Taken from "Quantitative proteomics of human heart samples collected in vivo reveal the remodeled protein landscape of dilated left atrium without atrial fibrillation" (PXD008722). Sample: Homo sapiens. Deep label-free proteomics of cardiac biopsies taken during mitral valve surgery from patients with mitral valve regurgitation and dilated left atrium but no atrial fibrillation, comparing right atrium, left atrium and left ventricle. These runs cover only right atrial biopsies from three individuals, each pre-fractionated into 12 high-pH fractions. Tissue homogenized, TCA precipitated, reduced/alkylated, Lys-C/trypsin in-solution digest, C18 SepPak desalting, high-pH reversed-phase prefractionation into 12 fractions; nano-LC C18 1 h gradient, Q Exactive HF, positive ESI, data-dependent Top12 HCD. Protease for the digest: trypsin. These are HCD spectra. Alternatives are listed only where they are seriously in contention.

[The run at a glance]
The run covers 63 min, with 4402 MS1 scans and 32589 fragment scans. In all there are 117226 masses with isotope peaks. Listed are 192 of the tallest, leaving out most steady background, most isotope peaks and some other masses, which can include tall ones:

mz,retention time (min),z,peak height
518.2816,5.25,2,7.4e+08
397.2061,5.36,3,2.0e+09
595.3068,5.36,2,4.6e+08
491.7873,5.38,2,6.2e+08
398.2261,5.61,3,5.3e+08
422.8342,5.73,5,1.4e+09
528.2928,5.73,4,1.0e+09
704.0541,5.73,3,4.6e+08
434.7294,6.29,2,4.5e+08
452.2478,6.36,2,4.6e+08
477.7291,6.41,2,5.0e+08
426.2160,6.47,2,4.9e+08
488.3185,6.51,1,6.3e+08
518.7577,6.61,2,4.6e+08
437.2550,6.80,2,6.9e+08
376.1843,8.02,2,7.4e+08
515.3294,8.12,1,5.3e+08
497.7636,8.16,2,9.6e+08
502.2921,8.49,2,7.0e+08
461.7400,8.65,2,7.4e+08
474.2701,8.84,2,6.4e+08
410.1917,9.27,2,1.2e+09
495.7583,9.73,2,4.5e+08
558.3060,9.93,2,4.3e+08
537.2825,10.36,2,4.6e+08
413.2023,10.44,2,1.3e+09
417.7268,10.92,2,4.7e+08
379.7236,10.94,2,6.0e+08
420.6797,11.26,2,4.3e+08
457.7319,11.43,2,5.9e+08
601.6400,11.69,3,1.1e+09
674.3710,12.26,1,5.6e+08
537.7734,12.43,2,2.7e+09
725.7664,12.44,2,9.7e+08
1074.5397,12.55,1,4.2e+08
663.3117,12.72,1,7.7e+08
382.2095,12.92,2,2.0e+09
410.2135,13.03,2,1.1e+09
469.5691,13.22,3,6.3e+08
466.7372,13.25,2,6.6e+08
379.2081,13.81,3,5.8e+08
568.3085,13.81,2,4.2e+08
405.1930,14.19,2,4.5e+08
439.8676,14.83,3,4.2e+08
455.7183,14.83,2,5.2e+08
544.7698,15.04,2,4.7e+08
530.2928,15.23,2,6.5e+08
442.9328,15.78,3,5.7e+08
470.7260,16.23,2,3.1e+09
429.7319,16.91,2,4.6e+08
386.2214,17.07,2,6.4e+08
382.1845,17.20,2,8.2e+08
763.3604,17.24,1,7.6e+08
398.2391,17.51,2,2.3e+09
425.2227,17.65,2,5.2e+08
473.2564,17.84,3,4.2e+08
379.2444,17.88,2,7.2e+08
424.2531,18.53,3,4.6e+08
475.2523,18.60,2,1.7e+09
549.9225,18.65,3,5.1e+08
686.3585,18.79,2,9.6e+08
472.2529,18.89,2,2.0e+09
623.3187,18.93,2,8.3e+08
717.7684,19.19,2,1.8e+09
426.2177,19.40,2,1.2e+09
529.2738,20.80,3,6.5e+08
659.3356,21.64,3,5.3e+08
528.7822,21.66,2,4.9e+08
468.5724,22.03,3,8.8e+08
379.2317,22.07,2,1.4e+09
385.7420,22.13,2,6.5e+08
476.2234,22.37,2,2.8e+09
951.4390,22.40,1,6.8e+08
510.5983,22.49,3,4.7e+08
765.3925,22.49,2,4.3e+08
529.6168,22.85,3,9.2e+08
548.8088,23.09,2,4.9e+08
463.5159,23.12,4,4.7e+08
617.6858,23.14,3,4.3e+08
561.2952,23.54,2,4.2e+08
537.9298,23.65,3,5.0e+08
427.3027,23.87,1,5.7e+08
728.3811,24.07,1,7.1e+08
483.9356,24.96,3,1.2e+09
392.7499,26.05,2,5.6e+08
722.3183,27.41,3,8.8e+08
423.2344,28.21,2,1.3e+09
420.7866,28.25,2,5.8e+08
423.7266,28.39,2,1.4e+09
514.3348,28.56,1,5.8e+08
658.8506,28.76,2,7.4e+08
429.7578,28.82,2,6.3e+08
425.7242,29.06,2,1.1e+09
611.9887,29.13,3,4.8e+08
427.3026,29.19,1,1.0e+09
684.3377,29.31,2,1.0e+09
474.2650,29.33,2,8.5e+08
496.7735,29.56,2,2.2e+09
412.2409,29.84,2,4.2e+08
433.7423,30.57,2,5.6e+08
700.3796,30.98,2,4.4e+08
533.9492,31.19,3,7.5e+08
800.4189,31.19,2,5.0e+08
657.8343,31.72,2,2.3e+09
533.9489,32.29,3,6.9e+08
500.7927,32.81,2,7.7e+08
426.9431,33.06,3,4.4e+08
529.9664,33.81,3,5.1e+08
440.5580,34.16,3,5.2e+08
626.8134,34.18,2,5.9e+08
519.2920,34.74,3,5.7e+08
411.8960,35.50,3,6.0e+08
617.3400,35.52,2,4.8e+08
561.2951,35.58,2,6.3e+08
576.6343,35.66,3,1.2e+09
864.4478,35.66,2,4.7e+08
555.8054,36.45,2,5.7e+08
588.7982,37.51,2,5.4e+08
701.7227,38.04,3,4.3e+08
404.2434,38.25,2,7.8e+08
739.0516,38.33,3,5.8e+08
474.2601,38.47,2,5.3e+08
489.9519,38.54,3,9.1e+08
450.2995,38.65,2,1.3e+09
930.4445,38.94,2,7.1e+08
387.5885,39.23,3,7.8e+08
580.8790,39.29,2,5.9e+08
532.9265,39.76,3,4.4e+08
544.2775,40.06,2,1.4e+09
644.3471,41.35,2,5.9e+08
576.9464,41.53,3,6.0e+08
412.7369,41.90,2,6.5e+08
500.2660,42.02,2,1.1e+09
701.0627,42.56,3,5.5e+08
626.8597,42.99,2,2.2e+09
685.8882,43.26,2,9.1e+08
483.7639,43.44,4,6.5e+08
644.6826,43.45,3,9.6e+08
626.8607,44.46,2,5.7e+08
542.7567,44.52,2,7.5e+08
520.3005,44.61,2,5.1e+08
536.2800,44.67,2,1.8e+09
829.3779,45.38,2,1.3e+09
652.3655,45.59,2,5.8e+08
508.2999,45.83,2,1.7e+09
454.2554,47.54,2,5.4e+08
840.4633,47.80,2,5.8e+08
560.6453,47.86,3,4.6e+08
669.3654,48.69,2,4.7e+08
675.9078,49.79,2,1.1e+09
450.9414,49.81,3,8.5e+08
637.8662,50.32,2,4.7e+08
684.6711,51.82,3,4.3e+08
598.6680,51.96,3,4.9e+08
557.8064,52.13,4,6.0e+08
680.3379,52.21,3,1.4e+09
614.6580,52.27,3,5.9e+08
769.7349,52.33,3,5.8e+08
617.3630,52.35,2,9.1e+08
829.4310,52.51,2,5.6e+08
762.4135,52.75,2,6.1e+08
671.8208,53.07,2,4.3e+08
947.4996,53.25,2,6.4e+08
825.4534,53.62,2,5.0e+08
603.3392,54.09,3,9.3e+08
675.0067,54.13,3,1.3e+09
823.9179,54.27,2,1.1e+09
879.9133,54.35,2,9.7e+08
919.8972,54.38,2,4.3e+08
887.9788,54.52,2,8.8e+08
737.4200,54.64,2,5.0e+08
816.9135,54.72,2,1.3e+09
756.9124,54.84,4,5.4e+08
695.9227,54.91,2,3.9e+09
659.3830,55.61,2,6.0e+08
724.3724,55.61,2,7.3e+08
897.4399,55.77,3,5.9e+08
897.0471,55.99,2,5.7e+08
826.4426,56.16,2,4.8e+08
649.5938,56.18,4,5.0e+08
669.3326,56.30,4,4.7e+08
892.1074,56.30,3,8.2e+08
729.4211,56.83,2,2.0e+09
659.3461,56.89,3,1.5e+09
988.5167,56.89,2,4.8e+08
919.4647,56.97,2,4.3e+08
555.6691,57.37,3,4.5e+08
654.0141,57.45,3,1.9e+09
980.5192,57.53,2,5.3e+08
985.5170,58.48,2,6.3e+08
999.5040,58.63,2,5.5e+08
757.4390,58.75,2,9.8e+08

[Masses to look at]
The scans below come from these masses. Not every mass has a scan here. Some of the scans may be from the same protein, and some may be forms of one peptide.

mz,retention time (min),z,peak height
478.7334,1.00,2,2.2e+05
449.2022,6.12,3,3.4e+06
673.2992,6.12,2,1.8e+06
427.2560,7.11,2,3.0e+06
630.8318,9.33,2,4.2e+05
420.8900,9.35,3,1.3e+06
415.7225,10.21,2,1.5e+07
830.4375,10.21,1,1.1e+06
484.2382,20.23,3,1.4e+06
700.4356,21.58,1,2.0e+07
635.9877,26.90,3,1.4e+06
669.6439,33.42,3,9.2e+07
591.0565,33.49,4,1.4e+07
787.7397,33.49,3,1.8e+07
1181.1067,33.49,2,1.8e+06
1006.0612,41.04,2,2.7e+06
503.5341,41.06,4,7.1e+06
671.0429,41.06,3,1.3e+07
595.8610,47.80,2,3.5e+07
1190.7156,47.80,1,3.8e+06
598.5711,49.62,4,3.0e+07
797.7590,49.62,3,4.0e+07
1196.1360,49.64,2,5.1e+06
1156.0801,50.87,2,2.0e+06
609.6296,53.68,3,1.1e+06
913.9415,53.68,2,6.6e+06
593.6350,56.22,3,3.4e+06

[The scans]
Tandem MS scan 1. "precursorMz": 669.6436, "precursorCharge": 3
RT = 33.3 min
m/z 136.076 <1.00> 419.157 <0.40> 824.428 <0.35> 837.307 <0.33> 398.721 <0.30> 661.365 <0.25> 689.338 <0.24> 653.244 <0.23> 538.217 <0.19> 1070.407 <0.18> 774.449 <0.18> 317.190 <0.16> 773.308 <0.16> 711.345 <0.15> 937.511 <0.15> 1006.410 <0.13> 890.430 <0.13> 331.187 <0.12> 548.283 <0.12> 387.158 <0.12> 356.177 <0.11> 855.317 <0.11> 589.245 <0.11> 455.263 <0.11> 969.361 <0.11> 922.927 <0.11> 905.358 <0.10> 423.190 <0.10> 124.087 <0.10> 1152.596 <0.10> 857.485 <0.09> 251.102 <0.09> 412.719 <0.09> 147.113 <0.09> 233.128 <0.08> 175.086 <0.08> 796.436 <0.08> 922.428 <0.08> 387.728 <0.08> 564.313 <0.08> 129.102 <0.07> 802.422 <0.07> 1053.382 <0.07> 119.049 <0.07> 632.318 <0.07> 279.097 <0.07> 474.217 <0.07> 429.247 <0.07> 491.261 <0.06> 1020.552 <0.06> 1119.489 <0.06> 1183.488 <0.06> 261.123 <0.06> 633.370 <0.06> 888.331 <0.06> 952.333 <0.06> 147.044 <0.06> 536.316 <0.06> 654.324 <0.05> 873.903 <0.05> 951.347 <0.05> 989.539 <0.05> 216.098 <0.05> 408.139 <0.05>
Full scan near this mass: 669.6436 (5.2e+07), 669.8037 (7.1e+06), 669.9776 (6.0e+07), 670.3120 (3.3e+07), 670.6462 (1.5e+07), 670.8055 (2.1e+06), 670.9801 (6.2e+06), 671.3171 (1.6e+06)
Putative peptide: no confident match

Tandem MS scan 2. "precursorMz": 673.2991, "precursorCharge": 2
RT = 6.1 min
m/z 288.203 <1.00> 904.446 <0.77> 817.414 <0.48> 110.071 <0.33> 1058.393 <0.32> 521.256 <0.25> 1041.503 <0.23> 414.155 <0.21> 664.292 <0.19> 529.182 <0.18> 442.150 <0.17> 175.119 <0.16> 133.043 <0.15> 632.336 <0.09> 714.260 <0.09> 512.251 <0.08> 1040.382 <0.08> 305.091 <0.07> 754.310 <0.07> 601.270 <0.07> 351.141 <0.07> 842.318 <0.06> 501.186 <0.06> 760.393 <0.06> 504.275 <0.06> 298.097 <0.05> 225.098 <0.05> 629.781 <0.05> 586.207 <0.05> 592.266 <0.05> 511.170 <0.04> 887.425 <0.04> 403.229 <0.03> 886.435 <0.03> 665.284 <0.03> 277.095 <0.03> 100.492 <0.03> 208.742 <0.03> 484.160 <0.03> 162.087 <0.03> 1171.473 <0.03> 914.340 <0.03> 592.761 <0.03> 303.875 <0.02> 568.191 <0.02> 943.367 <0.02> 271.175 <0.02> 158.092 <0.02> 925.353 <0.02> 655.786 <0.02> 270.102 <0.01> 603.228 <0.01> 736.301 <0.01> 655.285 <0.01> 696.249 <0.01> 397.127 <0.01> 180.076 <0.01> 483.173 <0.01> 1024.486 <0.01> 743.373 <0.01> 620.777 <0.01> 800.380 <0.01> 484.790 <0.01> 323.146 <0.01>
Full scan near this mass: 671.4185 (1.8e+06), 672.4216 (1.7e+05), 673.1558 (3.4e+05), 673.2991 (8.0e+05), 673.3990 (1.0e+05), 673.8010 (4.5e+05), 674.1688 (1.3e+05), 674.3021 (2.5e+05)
Putative peptide: SGC(+57.02)HSGQQTDLR
Chance of being right: 99%
Fragment ions:
110.071	imm(H)
133.043	imm(C(cam))
158.092	y1-NH3
175.119	y1
225.098	int(HS)
270.102	int(C(+57.02)H-CO)
271.175	y2-NH3
277.095	a3
288.203	y2
298.097	int(C(+57.02)H)
305.091	b3
403.229	y3
414.155	a4
442.150	b4
501.186	a5
504.275	y4
511.170	b5-H2O
512.251	y9-H2O(2+)
521.256	y9(2+)
529.182	b5
568.191	b6-H2O
586.207	b6
592.266	y10-H2O(2+)
592.761	y10-NH3(2+)
601.270	y10(2+)
620.777	y11-H2O(2+)
629.781	y11(2+)
632.336	y5
664.292	parent-H2O(2+)
696.249	b7-H2O
714.260	b7
743.373	y6-NH3
760.393	y6
800.380	y7-NH3
817.414	y7
842.318	b8
886.435	y8-H2O
887.425	y8-NH3
904.446	y8
925.353	b9-H2O
943.367	b9
1024.486	y9-NH3
1040.382	b10-H2O
1041.503	y9
1058.393	b10
1171.473	b11

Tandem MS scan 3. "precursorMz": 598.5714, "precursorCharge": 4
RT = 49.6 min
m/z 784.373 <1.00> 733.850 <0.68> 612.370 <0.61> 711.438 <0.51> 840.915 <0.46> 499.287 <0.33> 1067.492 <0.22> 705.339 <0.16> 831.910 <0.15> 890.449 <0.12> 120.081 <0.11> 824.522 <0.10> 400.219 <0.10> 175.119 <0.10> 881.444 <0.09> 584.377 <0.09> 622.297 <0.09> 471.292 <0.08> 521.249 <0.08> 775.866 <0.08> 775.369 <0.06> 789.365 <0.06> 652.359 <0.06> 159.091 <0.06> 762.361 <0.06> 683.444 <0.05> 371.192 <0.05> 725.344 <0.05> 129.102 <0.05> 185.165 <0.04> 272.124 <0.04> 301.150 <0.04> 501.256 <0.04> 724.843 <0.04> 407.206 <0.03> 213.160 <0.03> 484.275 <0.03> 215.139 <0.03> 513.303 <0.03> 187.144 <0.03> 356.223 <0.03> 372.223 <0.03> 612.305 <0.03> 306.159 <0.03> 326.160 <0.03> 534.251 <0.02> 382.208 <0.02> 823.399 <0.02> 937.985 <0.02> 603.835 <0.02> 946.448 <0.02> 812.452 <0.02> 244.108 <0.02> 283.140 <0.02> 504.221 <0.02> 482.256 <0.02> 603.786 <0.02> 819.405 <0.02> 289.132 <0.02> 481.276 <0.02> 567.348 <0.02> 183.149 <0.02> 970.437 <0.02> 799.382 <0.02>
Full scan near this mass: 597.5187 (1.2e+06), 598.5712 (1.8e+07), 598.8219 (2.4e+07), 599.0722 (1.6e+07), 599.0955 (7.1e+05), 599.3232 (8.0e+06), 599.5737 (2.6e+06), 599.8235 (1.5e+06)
Putative peptide: KGDVVIVLTGWRPGSGFTNTMR
Chance of being right: 99%
Fragment ions:
120.081	imm(F)
159.091	imm(W)
175.119	y1
185.165	int(VI-CO)
187.144	int(LT-CO)
213.160	int(VI)
215.139	int(LT)
244.108	int(GW)
272.124	int(GDV)
283.140	b3-H2O
289.132	y2-NH3
301.150	b3
306.159	y2
356.223	b7(2+)
371.192	int(GDVV)
372.223	a4
382.208	b4-H2O
400.219	b4
407.206	y3
471.292	a5
481.276	b5-H2O
482.256	b5-NH3
499.287	b5
501.256	int(TGWR)
504.221	y4-NH3
521.249	y4
534.251	y10(2+)
584.377	a6
603.786	y11-NH3(2+)
612.305	y11(2+)
612.370	b6
622.297	y5
683.444	a7
705.339	y12(2+)
711.438	b7
724.843	y13-H2O(2+)
725.344	y13-NH3(2+)
733.850	y13(2+)
775.369	y14-H2O(2+)
775.866	y14-NH3(2+)
784.373	y14(2+)
824.522	b8
831.910	y15-H2O(2+)
840.915	y15(2+)
881.444	y16-H2O(2+)
890.449	y16(2+)
937.985	y17-H2O(2+)
970.437	y9
1067.492	y10

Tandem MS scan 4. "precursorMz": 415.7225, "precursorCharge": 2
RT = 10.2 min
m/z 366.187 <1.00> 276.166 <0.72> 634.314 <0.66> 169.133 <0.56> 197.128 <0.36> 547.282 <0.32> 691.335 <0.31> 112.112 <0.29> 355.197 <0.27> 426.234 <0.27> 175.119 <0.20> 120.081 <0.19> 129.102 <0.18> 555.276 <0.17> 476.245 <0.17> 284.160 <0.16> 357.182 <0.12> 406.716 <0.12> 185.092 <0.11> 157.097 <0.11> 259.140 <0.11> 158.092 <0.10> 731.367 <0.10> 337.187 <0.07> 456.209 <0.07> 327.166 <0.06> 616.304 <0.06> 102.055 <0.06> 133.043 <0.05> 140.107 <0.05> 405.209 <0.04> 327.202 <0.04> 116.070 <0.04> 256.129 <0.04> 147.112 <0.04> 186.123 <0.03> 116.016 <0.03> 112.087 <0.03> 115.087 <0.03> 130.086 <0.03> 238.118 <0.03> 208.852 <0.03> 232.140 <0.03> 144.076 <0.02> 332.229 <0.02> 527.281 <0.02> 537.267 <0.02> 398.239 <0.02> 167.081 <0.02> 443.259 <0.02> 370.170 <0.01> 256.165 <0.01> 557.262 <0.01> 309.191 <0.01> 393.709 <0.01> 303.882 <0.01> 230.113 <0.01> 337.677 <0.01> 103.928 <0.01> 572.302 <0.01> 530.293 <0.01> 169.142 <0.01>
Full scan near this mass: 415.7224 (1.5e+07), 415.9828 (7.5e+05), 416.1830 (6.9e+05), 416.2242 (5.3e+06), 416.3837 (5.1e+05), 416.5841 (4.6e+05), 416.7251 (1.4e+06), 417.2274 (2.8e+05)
Putative peptide: VPSDKER
Chance of being right: 90%
Fragment ions:
102.055	imm(E)
112.087	imm(R-NH3)
157.097	int(PS-CO)
158.092	y1-NH3
167.081	int(PS-H2O)
169.133	a2
175.119	y1
185.092	int(PS)
197.128	b2
256.165	a3
284.160	b3
357.182	y6-H2O(2+)
366.187	y6(2+)
406.716	parent-H2O(2+)
527.281	b5
547.282	y4
616.304	y5-H2O
634.314	y5
731.367	y6

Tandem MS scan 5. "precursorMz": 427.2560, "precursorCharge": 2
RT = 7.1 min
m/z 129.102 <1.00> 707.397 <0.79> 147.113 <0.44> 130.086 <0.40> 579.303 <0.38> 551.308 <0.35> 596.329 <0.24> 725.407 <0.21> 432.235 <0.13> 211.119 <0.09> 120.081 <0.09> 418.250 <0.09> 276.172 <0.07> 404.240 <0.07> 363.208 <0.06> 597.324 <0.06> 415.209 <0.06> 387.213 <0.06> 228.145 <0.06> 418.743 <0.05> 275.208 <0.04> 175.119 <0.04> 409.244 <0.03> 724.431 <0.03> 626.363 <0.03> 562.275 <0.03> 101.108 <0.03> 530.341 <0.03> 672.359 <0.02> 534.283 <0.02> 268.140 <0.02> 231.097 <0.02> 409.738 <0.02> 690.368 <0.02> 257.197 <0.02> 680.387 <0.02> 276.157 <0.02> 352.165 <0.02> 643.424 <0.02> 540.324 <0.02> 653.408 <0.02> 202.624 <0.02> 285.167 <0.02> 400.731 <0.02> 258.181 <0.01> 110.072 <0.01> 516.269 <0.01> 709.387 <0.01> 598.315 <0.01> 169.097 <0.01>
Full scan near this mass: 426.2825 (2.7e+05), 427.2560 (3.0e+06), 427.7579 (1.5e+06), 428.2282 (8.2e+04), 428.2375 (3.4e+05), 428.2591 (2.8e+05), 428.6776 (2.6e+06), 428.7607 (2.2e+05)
Putative peptide: ARGFFKK
Chance of being right: 98%
Fragment ions:
101.108	imm(K)
120.081	imm(F)
129.102	y1-H2O
130.086	y1-NH3
147.113	y1
211.119	b2-NH3
228.145	b2
257.197	y2-H2O
258.181	y2-NH3
268.140	b3-NH3
275.208	y2
276.172	int(FK)
285.167	b3
352.165	int(GFF)
404.240	a4
415.209	b4-NH3
418.250	parent-H2O(2+)
418.743	parent-NH3(2+)
432.235	b4
551.308	a5
562.275	b5-NH3
579.303	b5
626.363	y5
690.368	b6-NH3
707.397	b6

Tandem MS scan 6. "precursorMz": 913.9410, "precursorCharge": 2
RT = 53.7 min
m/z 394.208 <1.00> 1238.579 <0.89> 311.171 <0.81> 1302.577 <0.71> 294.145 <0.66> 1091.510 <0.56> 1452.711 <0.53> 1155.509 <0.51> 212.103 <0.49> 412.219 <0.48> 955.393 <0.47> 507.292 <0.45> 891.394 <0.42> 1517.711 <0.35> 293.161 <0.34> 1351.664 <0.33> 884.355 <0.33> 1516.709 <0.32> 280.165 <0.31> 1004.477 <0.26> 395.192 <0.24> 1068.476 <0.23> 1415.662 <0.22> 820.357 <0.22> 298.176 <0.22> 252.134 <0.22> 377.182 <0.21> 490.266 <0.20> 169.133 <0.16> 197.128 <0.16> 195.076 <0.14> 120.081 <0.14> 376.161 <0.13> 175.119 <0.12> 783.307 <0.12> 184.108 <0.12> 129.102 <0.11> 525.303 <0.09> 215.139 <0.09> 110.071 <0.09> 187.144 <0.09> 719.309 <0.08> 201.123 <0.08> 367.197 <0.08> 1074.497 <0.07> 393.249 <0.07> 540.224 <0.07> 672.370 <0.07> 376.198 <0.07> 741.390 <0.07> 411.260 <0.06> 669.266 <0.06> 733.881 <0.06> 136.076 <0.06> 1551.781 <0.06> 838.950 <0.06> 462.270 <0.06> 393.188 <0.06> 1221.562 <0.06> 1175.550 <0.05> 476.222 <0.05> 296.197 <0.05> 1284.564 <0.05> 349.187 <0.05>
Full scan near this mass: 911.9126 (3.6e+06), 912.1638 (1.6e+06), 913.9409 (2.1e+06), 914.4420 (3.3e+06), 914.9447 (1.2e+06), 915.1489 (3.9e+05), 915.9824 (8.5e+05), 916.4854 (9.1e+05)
Putative peptide: NPVTIFSLATNEM(+15.99)W(+31.99)R
Chance of being right: 90%
Fragment ions:
120.081	imm(F)
169.133	int(PV-CO)
175.119	y1
184.108	a2
187.144	int(TI-CO)
195.076	b2-NH3
197.128	int(PV)
201.123	int(VT)
212.103	b2
215.139	int(TI)
280.165	int(PVT-H2O)
293.161	b3-H2O
294.145	b3-NH3
298.176	int(PVT)
311.171	b3
376.161	y2-NH3
393.188	y2
394.208	b4-H2O
395.192	b4-NH3
411.260	int(PVTI)
412.219	b4
476.222	y3-CH4SO
507.292	b5-H2O
525.303	b5
540.224	y3
669.266	y4
672.370	b6
719.309	y5-CH4SO
741.390	b7-H2O
783.307	y5
820.357	y6-CH4SO
884.355	y6
891.394	y7-CH4SO
955.393	y7
1004.477	y8-CH4SO
1068.476	y8
1091.510	y9-CH4SO
1155.509	y9
1238.579	y10-CH4SO
1284.564	y10-H2O
1302.577	y10
1351.664	y11-CH4SO
1415.662	y11
1452.711	y12-CH4SO
1516.709	y12
1517.711	y12 isotope
1551.781	y13-CH4SO

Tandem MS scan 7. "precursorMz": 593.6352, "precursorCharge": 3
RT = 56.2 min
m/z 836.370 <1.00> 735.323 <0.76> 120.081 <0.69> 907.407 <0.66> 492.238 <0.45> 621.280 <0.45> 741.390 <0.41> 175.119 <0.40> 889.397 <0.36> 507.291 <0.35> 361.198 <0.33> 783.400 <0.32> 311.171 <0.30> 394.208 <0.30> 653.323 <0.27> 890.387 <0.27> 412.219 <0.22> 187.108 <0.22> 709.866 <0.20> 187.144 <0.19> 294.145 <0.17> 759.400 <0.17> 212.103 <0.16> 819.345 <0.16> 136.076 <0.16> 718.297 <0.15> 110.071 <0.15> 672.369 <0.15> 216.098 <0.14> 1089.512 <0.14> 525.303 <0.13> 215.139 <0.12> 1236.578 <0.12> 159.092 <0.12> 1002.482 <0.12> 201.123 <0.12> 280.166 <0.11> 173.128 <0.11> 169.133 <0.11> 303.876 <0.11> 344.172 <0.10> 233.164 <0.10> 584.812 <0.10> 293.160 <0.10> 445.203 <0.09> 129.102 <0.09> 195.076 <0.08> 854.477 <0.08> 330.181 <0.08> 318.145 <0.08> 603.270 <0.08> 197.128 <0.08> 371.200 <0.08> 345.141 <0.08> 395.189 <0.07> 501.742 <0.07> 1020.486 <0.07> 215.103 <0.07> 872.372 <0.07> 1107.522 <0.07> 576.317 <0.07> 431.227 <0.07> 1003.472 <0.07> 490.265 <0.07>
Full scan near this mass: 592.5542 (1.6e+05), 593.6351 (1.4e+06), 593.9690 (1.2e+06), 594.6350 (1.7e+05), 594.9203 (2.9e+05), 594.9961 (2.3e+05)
Against scan 6, this peptide measures about 47.98 Da lighter. Shared peaks include that scan's b2, b3, b4, b5, b6 and y1. Moved by the same mass: that scan's y3 to 492.238, y4 to 621.280, y5 to 735.323, y6 to 836.370, y7 to 907.407.
Putative peptide: NPVTIFSLATNEMWR
Chance of being right: 99%
Fragment ions:
120.081	imm(F)
159.092	imm(W)
169.133	int(PV-CO)
173.128	int(VT-CO)
175.119	y1
187.144	int(TI-CO)
195.076	b2-NH3
197.128	int(PV)
201.123	int(VT)
212.103	b2
215.139	int(TI)
216.098	int(TN)
293.160	b3-H2O
294.145	b3-NH3
311.171	b3
344.172	y2-NH3
345.141	int(TNE)
361.198	y2
394.208	b4-H2O
395.189	b4-NH3
412.219	b4
445.203	y7-H2O(2+)
492.238	y3
501.742	y8-H2O(2+)
507.291	b5-H2O
525.303	b5
603.270	y4-H2O
621.280	y4
672.369	b6
718.297	y5-NH3
735.323	y5
741.390	b7-H2O
759.400	b7
819.345	y6-NH3
836.370	y6
854.477	b8-H2O
889.397	y7-H2O
890.387	y7-NH3
907.407	y7
1002.482	y8-H2O
1003.472	y8-NH3
1020.486	y8
1089.512	y9-H2O
1107.522	y9
1236.578	y10-H2O

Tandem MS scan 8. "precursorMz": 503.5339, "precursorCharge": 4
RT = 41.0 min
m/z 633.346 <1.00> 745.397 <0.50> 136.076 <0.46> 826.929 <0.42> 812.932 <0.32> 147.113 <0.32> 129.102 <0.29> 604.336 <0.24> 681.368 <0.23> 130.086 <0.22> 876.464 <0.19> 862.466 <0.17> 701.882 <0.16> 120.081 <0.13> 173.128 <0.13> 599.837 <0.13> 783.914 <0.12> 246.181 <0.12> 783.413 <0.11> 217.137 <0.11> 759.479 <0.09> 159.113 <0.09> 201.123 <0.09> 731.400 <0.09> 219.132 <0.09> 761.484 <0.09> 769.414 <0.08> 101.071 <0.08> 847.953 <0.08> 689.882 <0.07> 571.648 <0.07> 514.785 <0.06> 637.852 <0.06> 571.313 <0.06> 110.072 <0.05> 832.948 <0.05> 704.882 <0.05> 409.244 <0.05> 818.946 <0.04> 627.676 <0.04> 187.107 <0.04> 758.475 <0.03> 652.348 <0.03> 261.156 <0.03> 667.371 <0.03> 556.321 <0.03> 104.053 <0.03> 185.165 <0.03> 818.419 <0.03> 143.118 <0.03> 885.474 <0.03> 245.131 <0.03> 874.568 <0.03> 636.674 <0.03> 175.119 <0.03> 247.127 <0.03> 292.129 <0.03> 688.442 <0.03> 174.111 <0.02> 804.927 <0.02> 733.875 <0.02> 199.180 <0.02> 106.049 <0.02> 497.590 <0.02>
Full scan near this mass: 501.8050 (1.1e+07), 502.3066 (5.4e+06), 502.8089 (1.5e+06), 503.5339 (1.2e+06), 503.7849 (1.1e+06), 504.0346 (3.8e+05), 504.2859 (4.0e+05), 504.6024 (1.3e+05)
Putative peptide: ISVFRPGLRDVAYQYVK
Chance of being right: 90%
Fragment ions:
101.071	imm(Q)
120.081	imm(F)
129.102	y1-H2O
130.086	y1-NH3
136.076	imm(Y)
147.113	y1
173.128	a2
201.123	b2
246.181	y2
409.244	y3
604.336	y15(3+)
633.346	y16(3+)
704.882	y12(2+)
847.953	y14-NH3(2+)

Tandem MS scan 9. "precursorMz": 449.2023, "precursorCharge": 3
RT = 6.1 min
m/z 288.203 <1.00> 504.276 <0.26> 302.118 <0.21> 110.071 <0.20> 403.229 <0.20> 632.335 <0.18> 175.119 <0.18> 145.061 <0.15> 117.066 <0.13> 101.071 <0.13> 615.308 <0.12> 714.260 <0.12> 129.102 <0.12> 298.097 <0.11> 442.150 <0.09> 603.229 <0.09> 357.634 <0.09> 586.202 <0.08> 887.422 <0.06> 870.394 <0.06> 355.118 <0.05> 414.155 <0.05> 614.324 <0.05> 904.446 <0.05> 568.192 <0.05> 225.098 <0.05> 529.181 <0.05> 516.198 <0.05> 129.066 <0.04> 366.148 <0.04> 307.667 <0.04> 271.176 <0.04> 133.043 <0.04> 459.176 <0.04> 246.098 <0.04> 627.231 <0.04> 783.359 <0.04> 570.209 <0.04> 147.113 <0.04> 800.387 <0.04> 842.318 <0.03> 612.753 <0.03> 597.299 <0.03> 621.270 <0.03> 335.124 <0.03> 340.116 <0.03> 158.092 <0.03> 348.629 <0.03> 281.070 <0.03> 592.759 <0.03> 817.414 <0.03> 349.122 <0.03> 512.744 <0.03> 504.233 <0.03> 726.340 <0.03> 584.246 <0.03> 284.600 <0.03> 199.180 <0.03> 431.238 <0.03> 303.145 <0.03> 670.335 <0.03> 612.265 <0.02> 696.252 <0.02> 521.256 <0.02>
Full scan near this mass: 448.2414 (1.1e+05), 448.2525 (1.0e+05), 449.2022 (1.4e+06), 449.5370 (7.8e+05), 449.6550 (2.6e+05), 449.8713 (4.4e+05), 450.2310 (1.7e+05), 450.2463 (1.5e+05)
The same neutral mass as scan 2, at another charge and at about the same time. Recurring here: scan 2's y1, y2, y3, y4, y5, y7, y8 and y9(2+).
Putative peptide: SGC(+57.02)HSGQQTDLR
Chance of being right: 99%
Fragment ions:
101.071	imm(Q)
110.071	imm(H)
117.066	a2
133.043	imm(C(cam))
145.061	b2
158.092	y1-NH3
175.119	y1
225.098	int(HS)
271.176	y2-NH3
284.600	b6-H2O(2+)
288.203	y2
298.097	int(C(+57.02)H)
307.667	y5-H2O(2+)
348.629	b7-H2O(2+)
349.122	b7-NH3(2+)
355.118	int(GC(+57.02)H)
357.634	b7(2+)
403.229	y3
414.155	a4
442.150	b4
504.276	y4
512.744	y9-NH3(2+)
521.256	y9(2+)
529.181	b5
568.192	b6-H2O
586.202	b6
592.759	y10-NH3(2+)
614.324	y5-H2O
615.308	y5-NH3
621.270	y11-NH3(2+)
632.335	y5
696.252	b7-H2O
714.260	b7
800.387	y7-NH3
817.414	y7
842.318	b8
887.422	y8-NH3
904.446	y8

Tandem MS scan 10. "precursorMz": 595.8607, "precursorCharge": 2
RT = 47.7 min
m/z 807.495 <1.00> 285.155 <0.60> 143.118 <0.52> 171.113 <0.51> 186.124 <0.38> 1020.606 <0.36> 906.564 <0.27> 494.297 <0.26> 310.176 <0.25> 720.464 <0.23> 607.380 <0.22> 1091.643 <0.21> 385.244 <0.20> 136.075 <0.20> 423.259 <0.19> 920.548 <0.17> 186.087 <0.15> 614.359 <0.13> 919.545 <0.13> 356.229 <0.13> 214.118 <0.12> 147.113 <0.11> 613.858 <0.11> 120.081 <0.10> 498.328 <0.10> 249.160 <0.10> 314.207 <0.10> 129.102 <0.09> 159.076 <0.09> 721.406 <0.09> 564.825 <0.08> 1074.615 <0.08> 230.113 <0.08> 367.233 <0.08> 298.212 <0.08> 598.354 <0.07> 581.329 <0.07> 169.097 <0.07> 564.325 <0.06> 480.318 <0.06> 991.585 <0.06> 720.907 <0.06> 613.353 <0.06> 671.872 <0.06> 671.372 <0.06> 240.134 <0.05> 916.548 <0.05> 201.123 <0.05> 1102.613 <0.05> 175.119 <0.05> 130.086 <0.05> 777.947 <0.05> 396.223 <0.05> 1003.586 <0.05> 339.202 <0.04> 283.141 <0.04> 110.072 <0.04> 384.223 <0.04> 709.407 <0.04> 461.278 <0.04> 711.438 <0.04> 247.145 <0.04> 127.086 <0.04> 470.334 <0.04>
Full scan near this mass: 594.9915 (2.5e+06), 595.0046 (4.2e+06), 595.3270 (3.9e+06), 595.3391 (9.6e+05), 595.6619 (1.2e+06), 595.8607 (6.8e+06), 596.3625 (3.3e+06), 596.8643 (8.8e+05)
Putative peptide: VANVSLLALYK
Chance of being right: 99%
Fragment ions:
129.102	y1-H2O
130.086	y1-NH3
136.075	imm(Y)
143.118	a2
147.113	y1
171.113	b2
186.087	int(AN)
186.124	int(NV-CO)
201.123	int(SL)
214.118	int(NV)
285.155	b3
298.212	int(LLA)
310.176	y2
314.207	int(SLL)
356.229	a4
384.223	b4
385.244	int(SLLA)
423.259	y3
461.278	int(LALY)
494.297	y4
607.380	y5
720.464	y6
807.495	y7
906.564	y8
1003.586	y9-NH3
1020.606	y9
1074.615	y10-NH3
1091.643	y10

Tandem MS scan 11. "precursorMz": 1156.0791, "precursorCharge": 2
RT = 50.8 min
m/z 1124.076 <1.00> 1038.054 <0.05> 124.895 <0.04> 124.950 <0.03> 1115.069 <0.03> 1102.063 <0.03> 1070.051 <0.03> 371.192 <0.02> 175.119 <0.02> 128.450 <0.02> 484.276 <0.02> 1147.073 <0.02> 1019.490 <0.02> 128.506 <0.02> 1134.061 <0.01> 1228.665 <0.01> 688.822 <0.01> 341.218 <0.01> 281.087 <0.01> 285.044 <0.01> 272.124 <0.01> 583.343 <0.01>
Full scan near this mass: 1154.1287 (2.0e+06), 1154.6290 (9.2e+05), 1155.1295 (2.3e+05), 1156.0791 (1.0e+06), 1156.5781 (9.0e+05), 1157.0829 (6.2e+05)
Putative peptide: GDVVIVLTGW(+31.99)RPGSGFTNTM(+15.99)R
Chance of being right: 20%
Could also be: GDVVIVLTGW(+31.99)RP(+15.99)GSGFTNTMR [15%]; other [65%]
Fragment ions under the best match:
175.119	y1
272.124	b3
371.192	b4
484.276	b5
583.343	b6
1019.490	y10-CH4SO
1038.054	y19-CH4SO(2+)
1070.051	y19(2+)
1124.076	parent-CH4SO(2+)
1147.073	parent-H2O(2+)
1228.665	b11

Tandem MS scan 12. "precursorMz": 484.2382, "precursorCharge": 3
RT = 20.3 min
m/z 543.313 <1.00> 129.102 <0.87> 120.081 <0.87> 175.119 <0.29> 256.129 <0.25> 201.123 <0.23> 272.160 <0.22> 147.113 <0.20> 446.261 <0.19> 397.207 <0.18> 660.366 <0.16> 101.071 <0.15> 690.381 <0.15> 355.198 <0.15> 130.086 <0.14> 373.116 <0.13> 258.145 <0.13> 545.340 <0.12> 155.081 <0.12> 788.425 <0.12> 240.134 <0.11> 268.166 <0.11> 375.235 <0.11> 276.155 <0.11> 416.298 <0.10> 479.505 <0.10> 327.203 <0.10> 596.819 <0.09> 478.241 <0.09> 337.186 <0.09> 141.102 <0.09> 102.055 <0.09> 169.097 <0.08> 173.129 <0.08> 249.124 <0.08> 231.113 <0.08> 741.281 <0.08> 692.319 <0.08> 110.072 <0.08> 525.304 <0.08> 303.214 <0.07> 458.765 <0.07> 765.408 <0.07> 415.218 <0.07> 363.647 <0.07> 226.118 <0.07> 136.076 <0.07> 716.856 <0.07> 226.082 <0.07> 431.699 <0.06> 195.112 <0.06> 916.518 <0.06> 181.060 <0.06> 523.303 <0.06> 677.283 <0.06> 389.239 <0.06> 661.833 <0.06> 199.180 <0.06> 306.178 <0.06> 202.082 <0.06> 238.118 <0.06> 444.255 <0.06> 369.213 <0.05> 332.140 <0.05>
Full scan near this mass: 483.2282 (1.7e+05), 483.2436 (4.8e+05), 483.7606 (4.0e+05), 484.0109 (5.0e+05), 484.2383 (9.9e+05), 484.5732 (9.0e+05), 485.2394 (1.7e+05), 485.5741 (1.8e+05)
Putative peptide: QNM(+15.99)ENKFPGLEK
Chance of being right: 99%
Fragment ions:
101.071	a1
102.055	imm(E)
120.081	imm(F)
129.102	y1-H2O
130.086	y1-NH3
147.113	y1
155.081	int(PG)
226.082	b2-NH3
258.145	y2-H2O
268.166	int(PGL)
272.160	y5(2+)
276.155	y2
373.116	b3-NH3
389.239	y3
397.207	int(PGLE)
446.261	y4
525.304	y5-H2O
543.313	y5
690.381	y6

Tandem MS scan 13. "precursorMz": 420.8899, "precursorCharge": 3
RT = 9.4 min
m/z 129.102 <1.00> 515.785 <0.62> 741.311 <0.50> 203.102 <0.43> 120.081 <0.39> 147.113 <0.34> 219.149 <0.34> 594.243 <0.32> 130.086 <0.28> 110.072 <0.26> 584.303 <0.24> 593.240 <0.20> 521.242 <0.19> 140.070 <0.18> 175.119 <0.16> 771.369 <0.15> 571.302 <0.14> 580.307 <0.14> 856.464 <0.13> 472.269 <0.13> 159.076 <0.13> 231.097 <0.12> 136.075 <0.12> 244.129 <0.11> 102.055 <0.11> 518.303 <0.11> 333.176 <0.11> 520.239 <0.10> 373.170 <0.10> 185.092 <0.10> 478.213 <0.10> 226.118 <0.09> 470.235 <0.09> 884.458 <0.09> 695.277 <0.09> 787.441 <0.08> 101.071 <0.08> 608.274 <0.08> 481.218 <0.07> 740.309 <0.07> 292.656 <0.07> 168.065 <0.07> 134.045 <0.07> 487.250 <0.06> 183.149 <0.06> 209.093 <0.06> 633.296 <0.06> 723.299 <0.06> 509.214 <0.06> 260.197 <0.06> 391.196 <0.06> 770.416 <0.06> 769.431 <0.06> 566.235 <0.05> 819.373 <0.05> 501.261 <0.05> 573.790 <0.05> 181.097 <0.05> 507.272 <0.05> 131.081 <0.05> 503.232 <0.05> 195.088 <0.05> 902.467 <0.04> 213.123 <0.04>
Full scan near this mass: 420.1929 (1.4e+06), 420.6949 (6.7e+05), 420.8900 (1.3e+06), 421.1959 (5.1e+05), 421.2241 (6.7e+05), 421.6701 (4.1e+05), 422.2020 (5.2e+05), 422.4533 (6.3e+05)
Putative peptide: TESGVQRENLK
Chance of being right: 99%
Fragment ions:
101.071	imm(Q)
102.055	imm(E)
129.102	y1-H2O
130.086	y1-NH3
147.113	y1
203.102	a2
226.118	int(SGV-H2O)
231.097	b2
244.129	int(SGV)
260.197	y2
373.170	int(ESGV)
472.269	y8(2+)
507.272	y9-NH3(2+)
515.785	y9(2+)
571.302	y10-H2O(2+)
580.307	y10(2+)
769.431	y6-H2O
770.416	y6-NH3
787.441	y6

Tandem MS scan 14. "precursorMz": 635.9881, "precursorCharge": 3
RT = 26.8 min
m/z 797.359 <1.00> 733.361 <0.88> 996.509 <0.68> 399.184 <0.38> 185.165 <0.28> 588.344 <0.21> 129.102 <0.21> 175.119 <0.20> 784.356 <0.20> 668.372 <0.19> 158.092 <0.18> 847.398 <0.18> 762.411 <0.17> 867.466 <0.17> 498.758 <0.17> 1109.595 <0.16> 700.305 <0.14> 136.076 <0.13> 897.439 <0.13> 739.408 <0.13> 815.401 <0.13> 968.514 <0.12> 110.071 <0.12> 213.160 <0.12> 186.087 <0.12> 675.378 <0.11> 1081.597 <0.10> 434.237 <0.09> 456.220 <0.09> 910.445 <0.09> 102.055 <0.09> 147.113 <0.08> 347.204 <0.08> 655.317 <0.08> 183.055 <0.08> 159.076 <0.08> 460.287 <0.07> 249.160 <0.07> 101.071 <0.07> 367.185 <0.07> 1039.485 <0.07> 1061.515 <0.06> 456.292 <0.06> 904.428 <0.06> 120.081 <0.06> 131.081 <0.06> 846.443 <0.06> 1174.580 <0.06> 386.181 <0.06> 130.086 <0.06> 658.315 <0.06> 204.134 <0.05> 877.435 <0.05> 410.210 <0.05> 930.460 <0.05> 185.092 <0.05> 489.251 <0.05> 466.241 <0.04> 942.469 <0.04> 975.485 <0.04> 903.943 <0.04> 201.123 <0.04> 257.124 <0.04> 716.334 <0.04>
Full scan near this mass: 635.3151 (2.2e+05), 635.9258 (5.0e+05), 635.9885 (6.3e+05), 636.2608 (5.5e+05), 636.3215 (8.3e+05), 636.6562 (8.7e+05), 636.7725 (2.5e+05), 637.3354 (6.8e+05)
Putative peptide: VLSRPN(+0.98)AQELPSM(+15.99)YQR
Chance of being right: 98%
Fragment ions:
101.071	imm(Q)
102.055	imm(E)
136.076	imm(Y)
158.092	y1-NH3
175.119	y1
185.092	int(PS)
185.165	a2
201.123	int(LS)
213.160	b2
367.185	y6-CH4SO(2+)
399.184	y6(2+)
434.237	b8(2+)
456.220	int(SRPN(+0.98))
456.292	b4
466.241	y3
498.758	b9(2+)
668.372	b6
700.305	y5
733.361	y6-CH4SO
739.408	b7
797.359	y6
815.401	y14-CH4SO(2+)
846.443	y7-CH4SO
847.398	y14(2+)
867.466	b8
903.943	y15(2+)
910.445	y7
968.514	a9
975.485	y8-CH4SO
996.509	b9
1039.485	y8
1081.597	a10
1109.595	b10
1174.580	y10-CH4SO

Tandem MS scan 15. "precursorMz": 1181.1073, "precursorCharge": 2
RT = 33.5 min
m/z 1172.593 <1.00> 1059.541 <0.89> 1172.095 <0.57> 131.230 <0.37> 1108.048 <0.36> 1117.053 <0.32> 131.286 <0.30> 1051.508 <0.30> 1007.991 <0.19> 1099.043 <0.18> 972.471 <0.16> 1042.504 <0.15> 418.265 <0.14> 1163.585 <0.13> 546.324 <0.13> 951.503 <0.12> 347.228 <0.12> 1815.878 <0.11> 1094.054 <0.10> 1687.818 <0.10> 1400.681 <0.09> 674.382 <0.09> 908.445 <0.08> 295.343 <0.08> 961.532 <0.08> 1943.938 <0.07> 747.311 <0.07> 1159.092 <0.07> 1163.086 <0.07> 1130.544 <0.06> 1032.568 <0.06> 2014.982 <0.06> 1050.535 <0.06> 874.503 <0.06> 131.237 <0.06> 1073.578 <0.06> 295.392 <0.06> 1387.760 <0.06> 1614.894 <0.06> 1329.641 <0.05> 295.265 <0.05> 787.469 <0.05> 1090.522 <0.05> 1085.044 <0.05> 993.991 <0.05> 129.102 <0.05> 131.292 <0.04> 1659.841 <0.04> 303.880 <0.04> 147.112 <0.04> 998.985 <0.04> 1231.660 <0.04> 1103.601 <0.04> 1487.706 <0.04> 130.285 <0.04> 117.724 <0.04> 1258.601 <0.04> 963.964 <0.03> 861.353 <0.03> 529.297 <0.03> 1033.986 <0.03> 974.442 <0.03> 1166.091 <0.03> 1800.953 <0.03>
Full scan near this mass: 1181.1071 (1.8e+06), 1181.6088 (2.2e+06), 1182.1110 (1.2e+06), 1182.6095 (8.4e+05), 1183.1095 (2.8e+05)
Putative peptide: KDSETGENIRQAASSLQQASLK
Chance of being right: 99%
Fragment ions:
129.102	y1-H2O
147.112	y1
347.228	y3
418.265	y4
529.297	y5-NH3
546.324	y5
674.382	y6
747.311	b7
787.469	y7
861.353	b8
874.503	y8
908.445	b17(2+)
951.503	y18(2+)
961.532	y9
963.964	b18-NH3(2+)
972.471	b18(2+)
974.442	b9
998.985	b19-H2O(2+)
1007.991	b19(2+)
1032.568	y10
1042.504	b20-H2O(2+)
1050.535	y20-H2O(2+)
1051.508	b20(2+)
1059.541	y20(2+)
1099.043	b21-H2O(2+)
1103.601	y11
1108.048	b21(2+)
1117.053	y21(2+)
1130.544	b10
1172.095	parent-H2O(2+)
1172.593	parent-NH3(2+)
1231.660	y12
1258.601	b11
1329.641	b12
1387.760	y13
1400.681	b13
1487.706	b14
1614.894	y15
1687.818	b16
1800.953	y17
1815.878	b17
1943.938	b18
2014.982	b19

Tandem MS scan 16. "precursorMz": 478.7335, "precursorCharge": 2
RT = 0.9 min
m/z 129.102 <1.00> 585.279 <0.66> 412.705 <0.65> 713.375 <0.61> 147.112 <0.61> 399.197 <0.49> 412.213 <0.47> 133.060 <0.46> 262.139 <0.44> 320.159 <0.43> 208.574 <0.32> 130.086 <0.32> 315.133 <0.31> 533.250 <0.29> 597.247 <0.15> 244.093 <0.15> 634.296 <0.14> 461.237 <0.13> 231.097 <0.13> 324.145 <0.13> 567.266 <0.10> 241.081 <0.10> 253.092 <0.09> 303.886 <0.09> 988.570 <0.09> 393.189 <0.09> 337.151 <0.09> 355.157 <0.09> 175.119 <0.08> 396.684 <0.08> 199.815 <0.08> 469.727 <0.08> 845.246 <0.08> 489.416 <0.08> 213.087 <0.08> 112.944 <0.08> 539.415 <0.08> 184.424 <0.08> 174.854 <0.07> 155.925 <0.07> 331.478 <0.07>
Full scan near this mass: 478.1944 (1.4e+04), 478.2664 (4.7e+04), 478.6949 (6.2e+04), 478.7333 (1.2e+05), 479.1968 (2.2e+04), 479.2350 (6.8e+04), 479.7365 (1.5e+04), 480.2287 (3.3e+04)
Putative peptide: DQKWHDK
Chance of being right: 98%
Fragment ions:
129.102	y1-H2O
130.086	y1-NH3
147.112	y1
244.093	b2
253.092	int(HD)
262.139	y2
324.145	int(WH)
355.157	b3-NH3
399.197	y3
412.213	y6-H2O(2+)
412.705	y6-NH3(2+)
469.727	parent-H2O(2+)
567.266	y4-H2O
585.279	y4
713.375	y5

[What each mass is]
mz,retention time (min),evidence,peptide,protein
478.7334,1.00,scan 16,DQKWHDK,RPS23
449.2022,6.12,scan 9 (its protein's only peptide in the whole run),SGC(+57.02)HSGQQTDLR,SH3RF2 (rests on one peptide)
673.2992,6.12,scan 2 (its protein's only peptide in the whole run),SGC(+57.02)HSGQQTDLR,SH3RF2 (rests on one peptide)
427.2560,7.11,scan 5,ARGFFKK,PKM
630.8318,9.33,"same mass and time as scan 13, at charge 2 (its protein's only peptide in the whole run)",TESGVQRENLK,FAM110B (rests on one peptide)
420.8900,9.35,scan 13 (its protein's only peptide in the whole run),TESGVQRENLK,FAM110B (rests on one peptide)
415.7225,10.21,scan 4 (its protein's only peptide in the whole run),VPSDKER,CARMIL1 (or a close relative) (rests on one peptide)
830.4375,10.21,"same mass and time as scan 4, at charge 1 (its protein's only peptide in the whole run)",VPSDKER,CARMIL1 (or a close relative) (rests on one peptide)
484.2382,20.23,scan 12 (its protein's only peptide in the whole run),QNM(+15.99)ENKFPGLEK,INPP1 (rests on one peptide)
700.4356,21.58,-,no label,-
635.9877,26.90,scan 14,VLSRPN(+0.98)AQELPSM(+15.99)YQR,PHB2
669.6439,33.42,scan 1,no label,-
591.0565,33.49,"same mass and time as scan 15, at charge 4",KDSETGENIRQAASSLQQASLK,HSPA9
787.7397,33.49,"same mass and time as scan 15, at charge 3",KDSETGENIRQAASSLQQASLK,HSPA9
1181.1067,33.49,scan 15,KDSETGENIRQAASSLQQASLK,HSPA9
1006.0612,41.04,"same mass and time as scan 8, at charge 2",ISVFRPGLRDVAYQYVK,SSBP1
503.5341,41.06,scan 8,ISVFRPGLRDVAYQYVK,SSBP1
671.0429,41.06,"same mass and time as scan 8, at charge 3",ISVFRPGLRDVAYQYVK,SSBP1
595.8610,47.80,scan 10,VANVSLLALYK,RPS23
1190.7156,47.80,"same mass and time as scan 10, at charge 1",VANVSLLALYK,RPS23
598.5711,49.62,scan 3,KGDVVIVLTGWRPGSGFTNTMR,PKM
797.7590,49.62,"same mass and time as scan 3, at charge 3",KGDVVIVLTGWRPGSGFTNTMR,PKM
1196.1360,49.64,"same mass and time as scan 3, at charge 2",KGDVVIVLTGWRPGSGFTNTMR,PKM
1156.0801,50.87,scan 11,GDVVIVLTGW(+31.99)RPGSGFTNTM(+15.99)R (only a guess),"PKM, if the peptide is right"
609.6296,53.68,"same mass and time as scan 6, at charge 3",NPVTIFSLATNEM(+15.99)W(+31.99)R,SSBP1
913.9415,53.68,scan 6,NPVTIFSLATNEM(+15.99)W(+31.99)R,SSBP1
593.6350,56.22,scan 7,NPVTIFSLATNEMWR,SSBP1

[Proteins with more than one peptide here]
- Scans 3 and 5: 2 peptides of Pyruvate kinase PKM (PKM, P14618). These scans cover residues 499-526 of its 531 residues. Scan 11 may belong here too.
- Scans 6, 7 and 8: 2 peptides of Single-stranded DNA-binding protein, mitochondrial (SSBP1, Q04837). These scans cover residues 52-66 and 87-103 of its 148 residues.
- Scans 10 and 16: 2 peptides of Small ribosomal subunit protein uS12 (RPS23, P62266). These scans cover residues 19-25 and 125-135 of its 143 residues.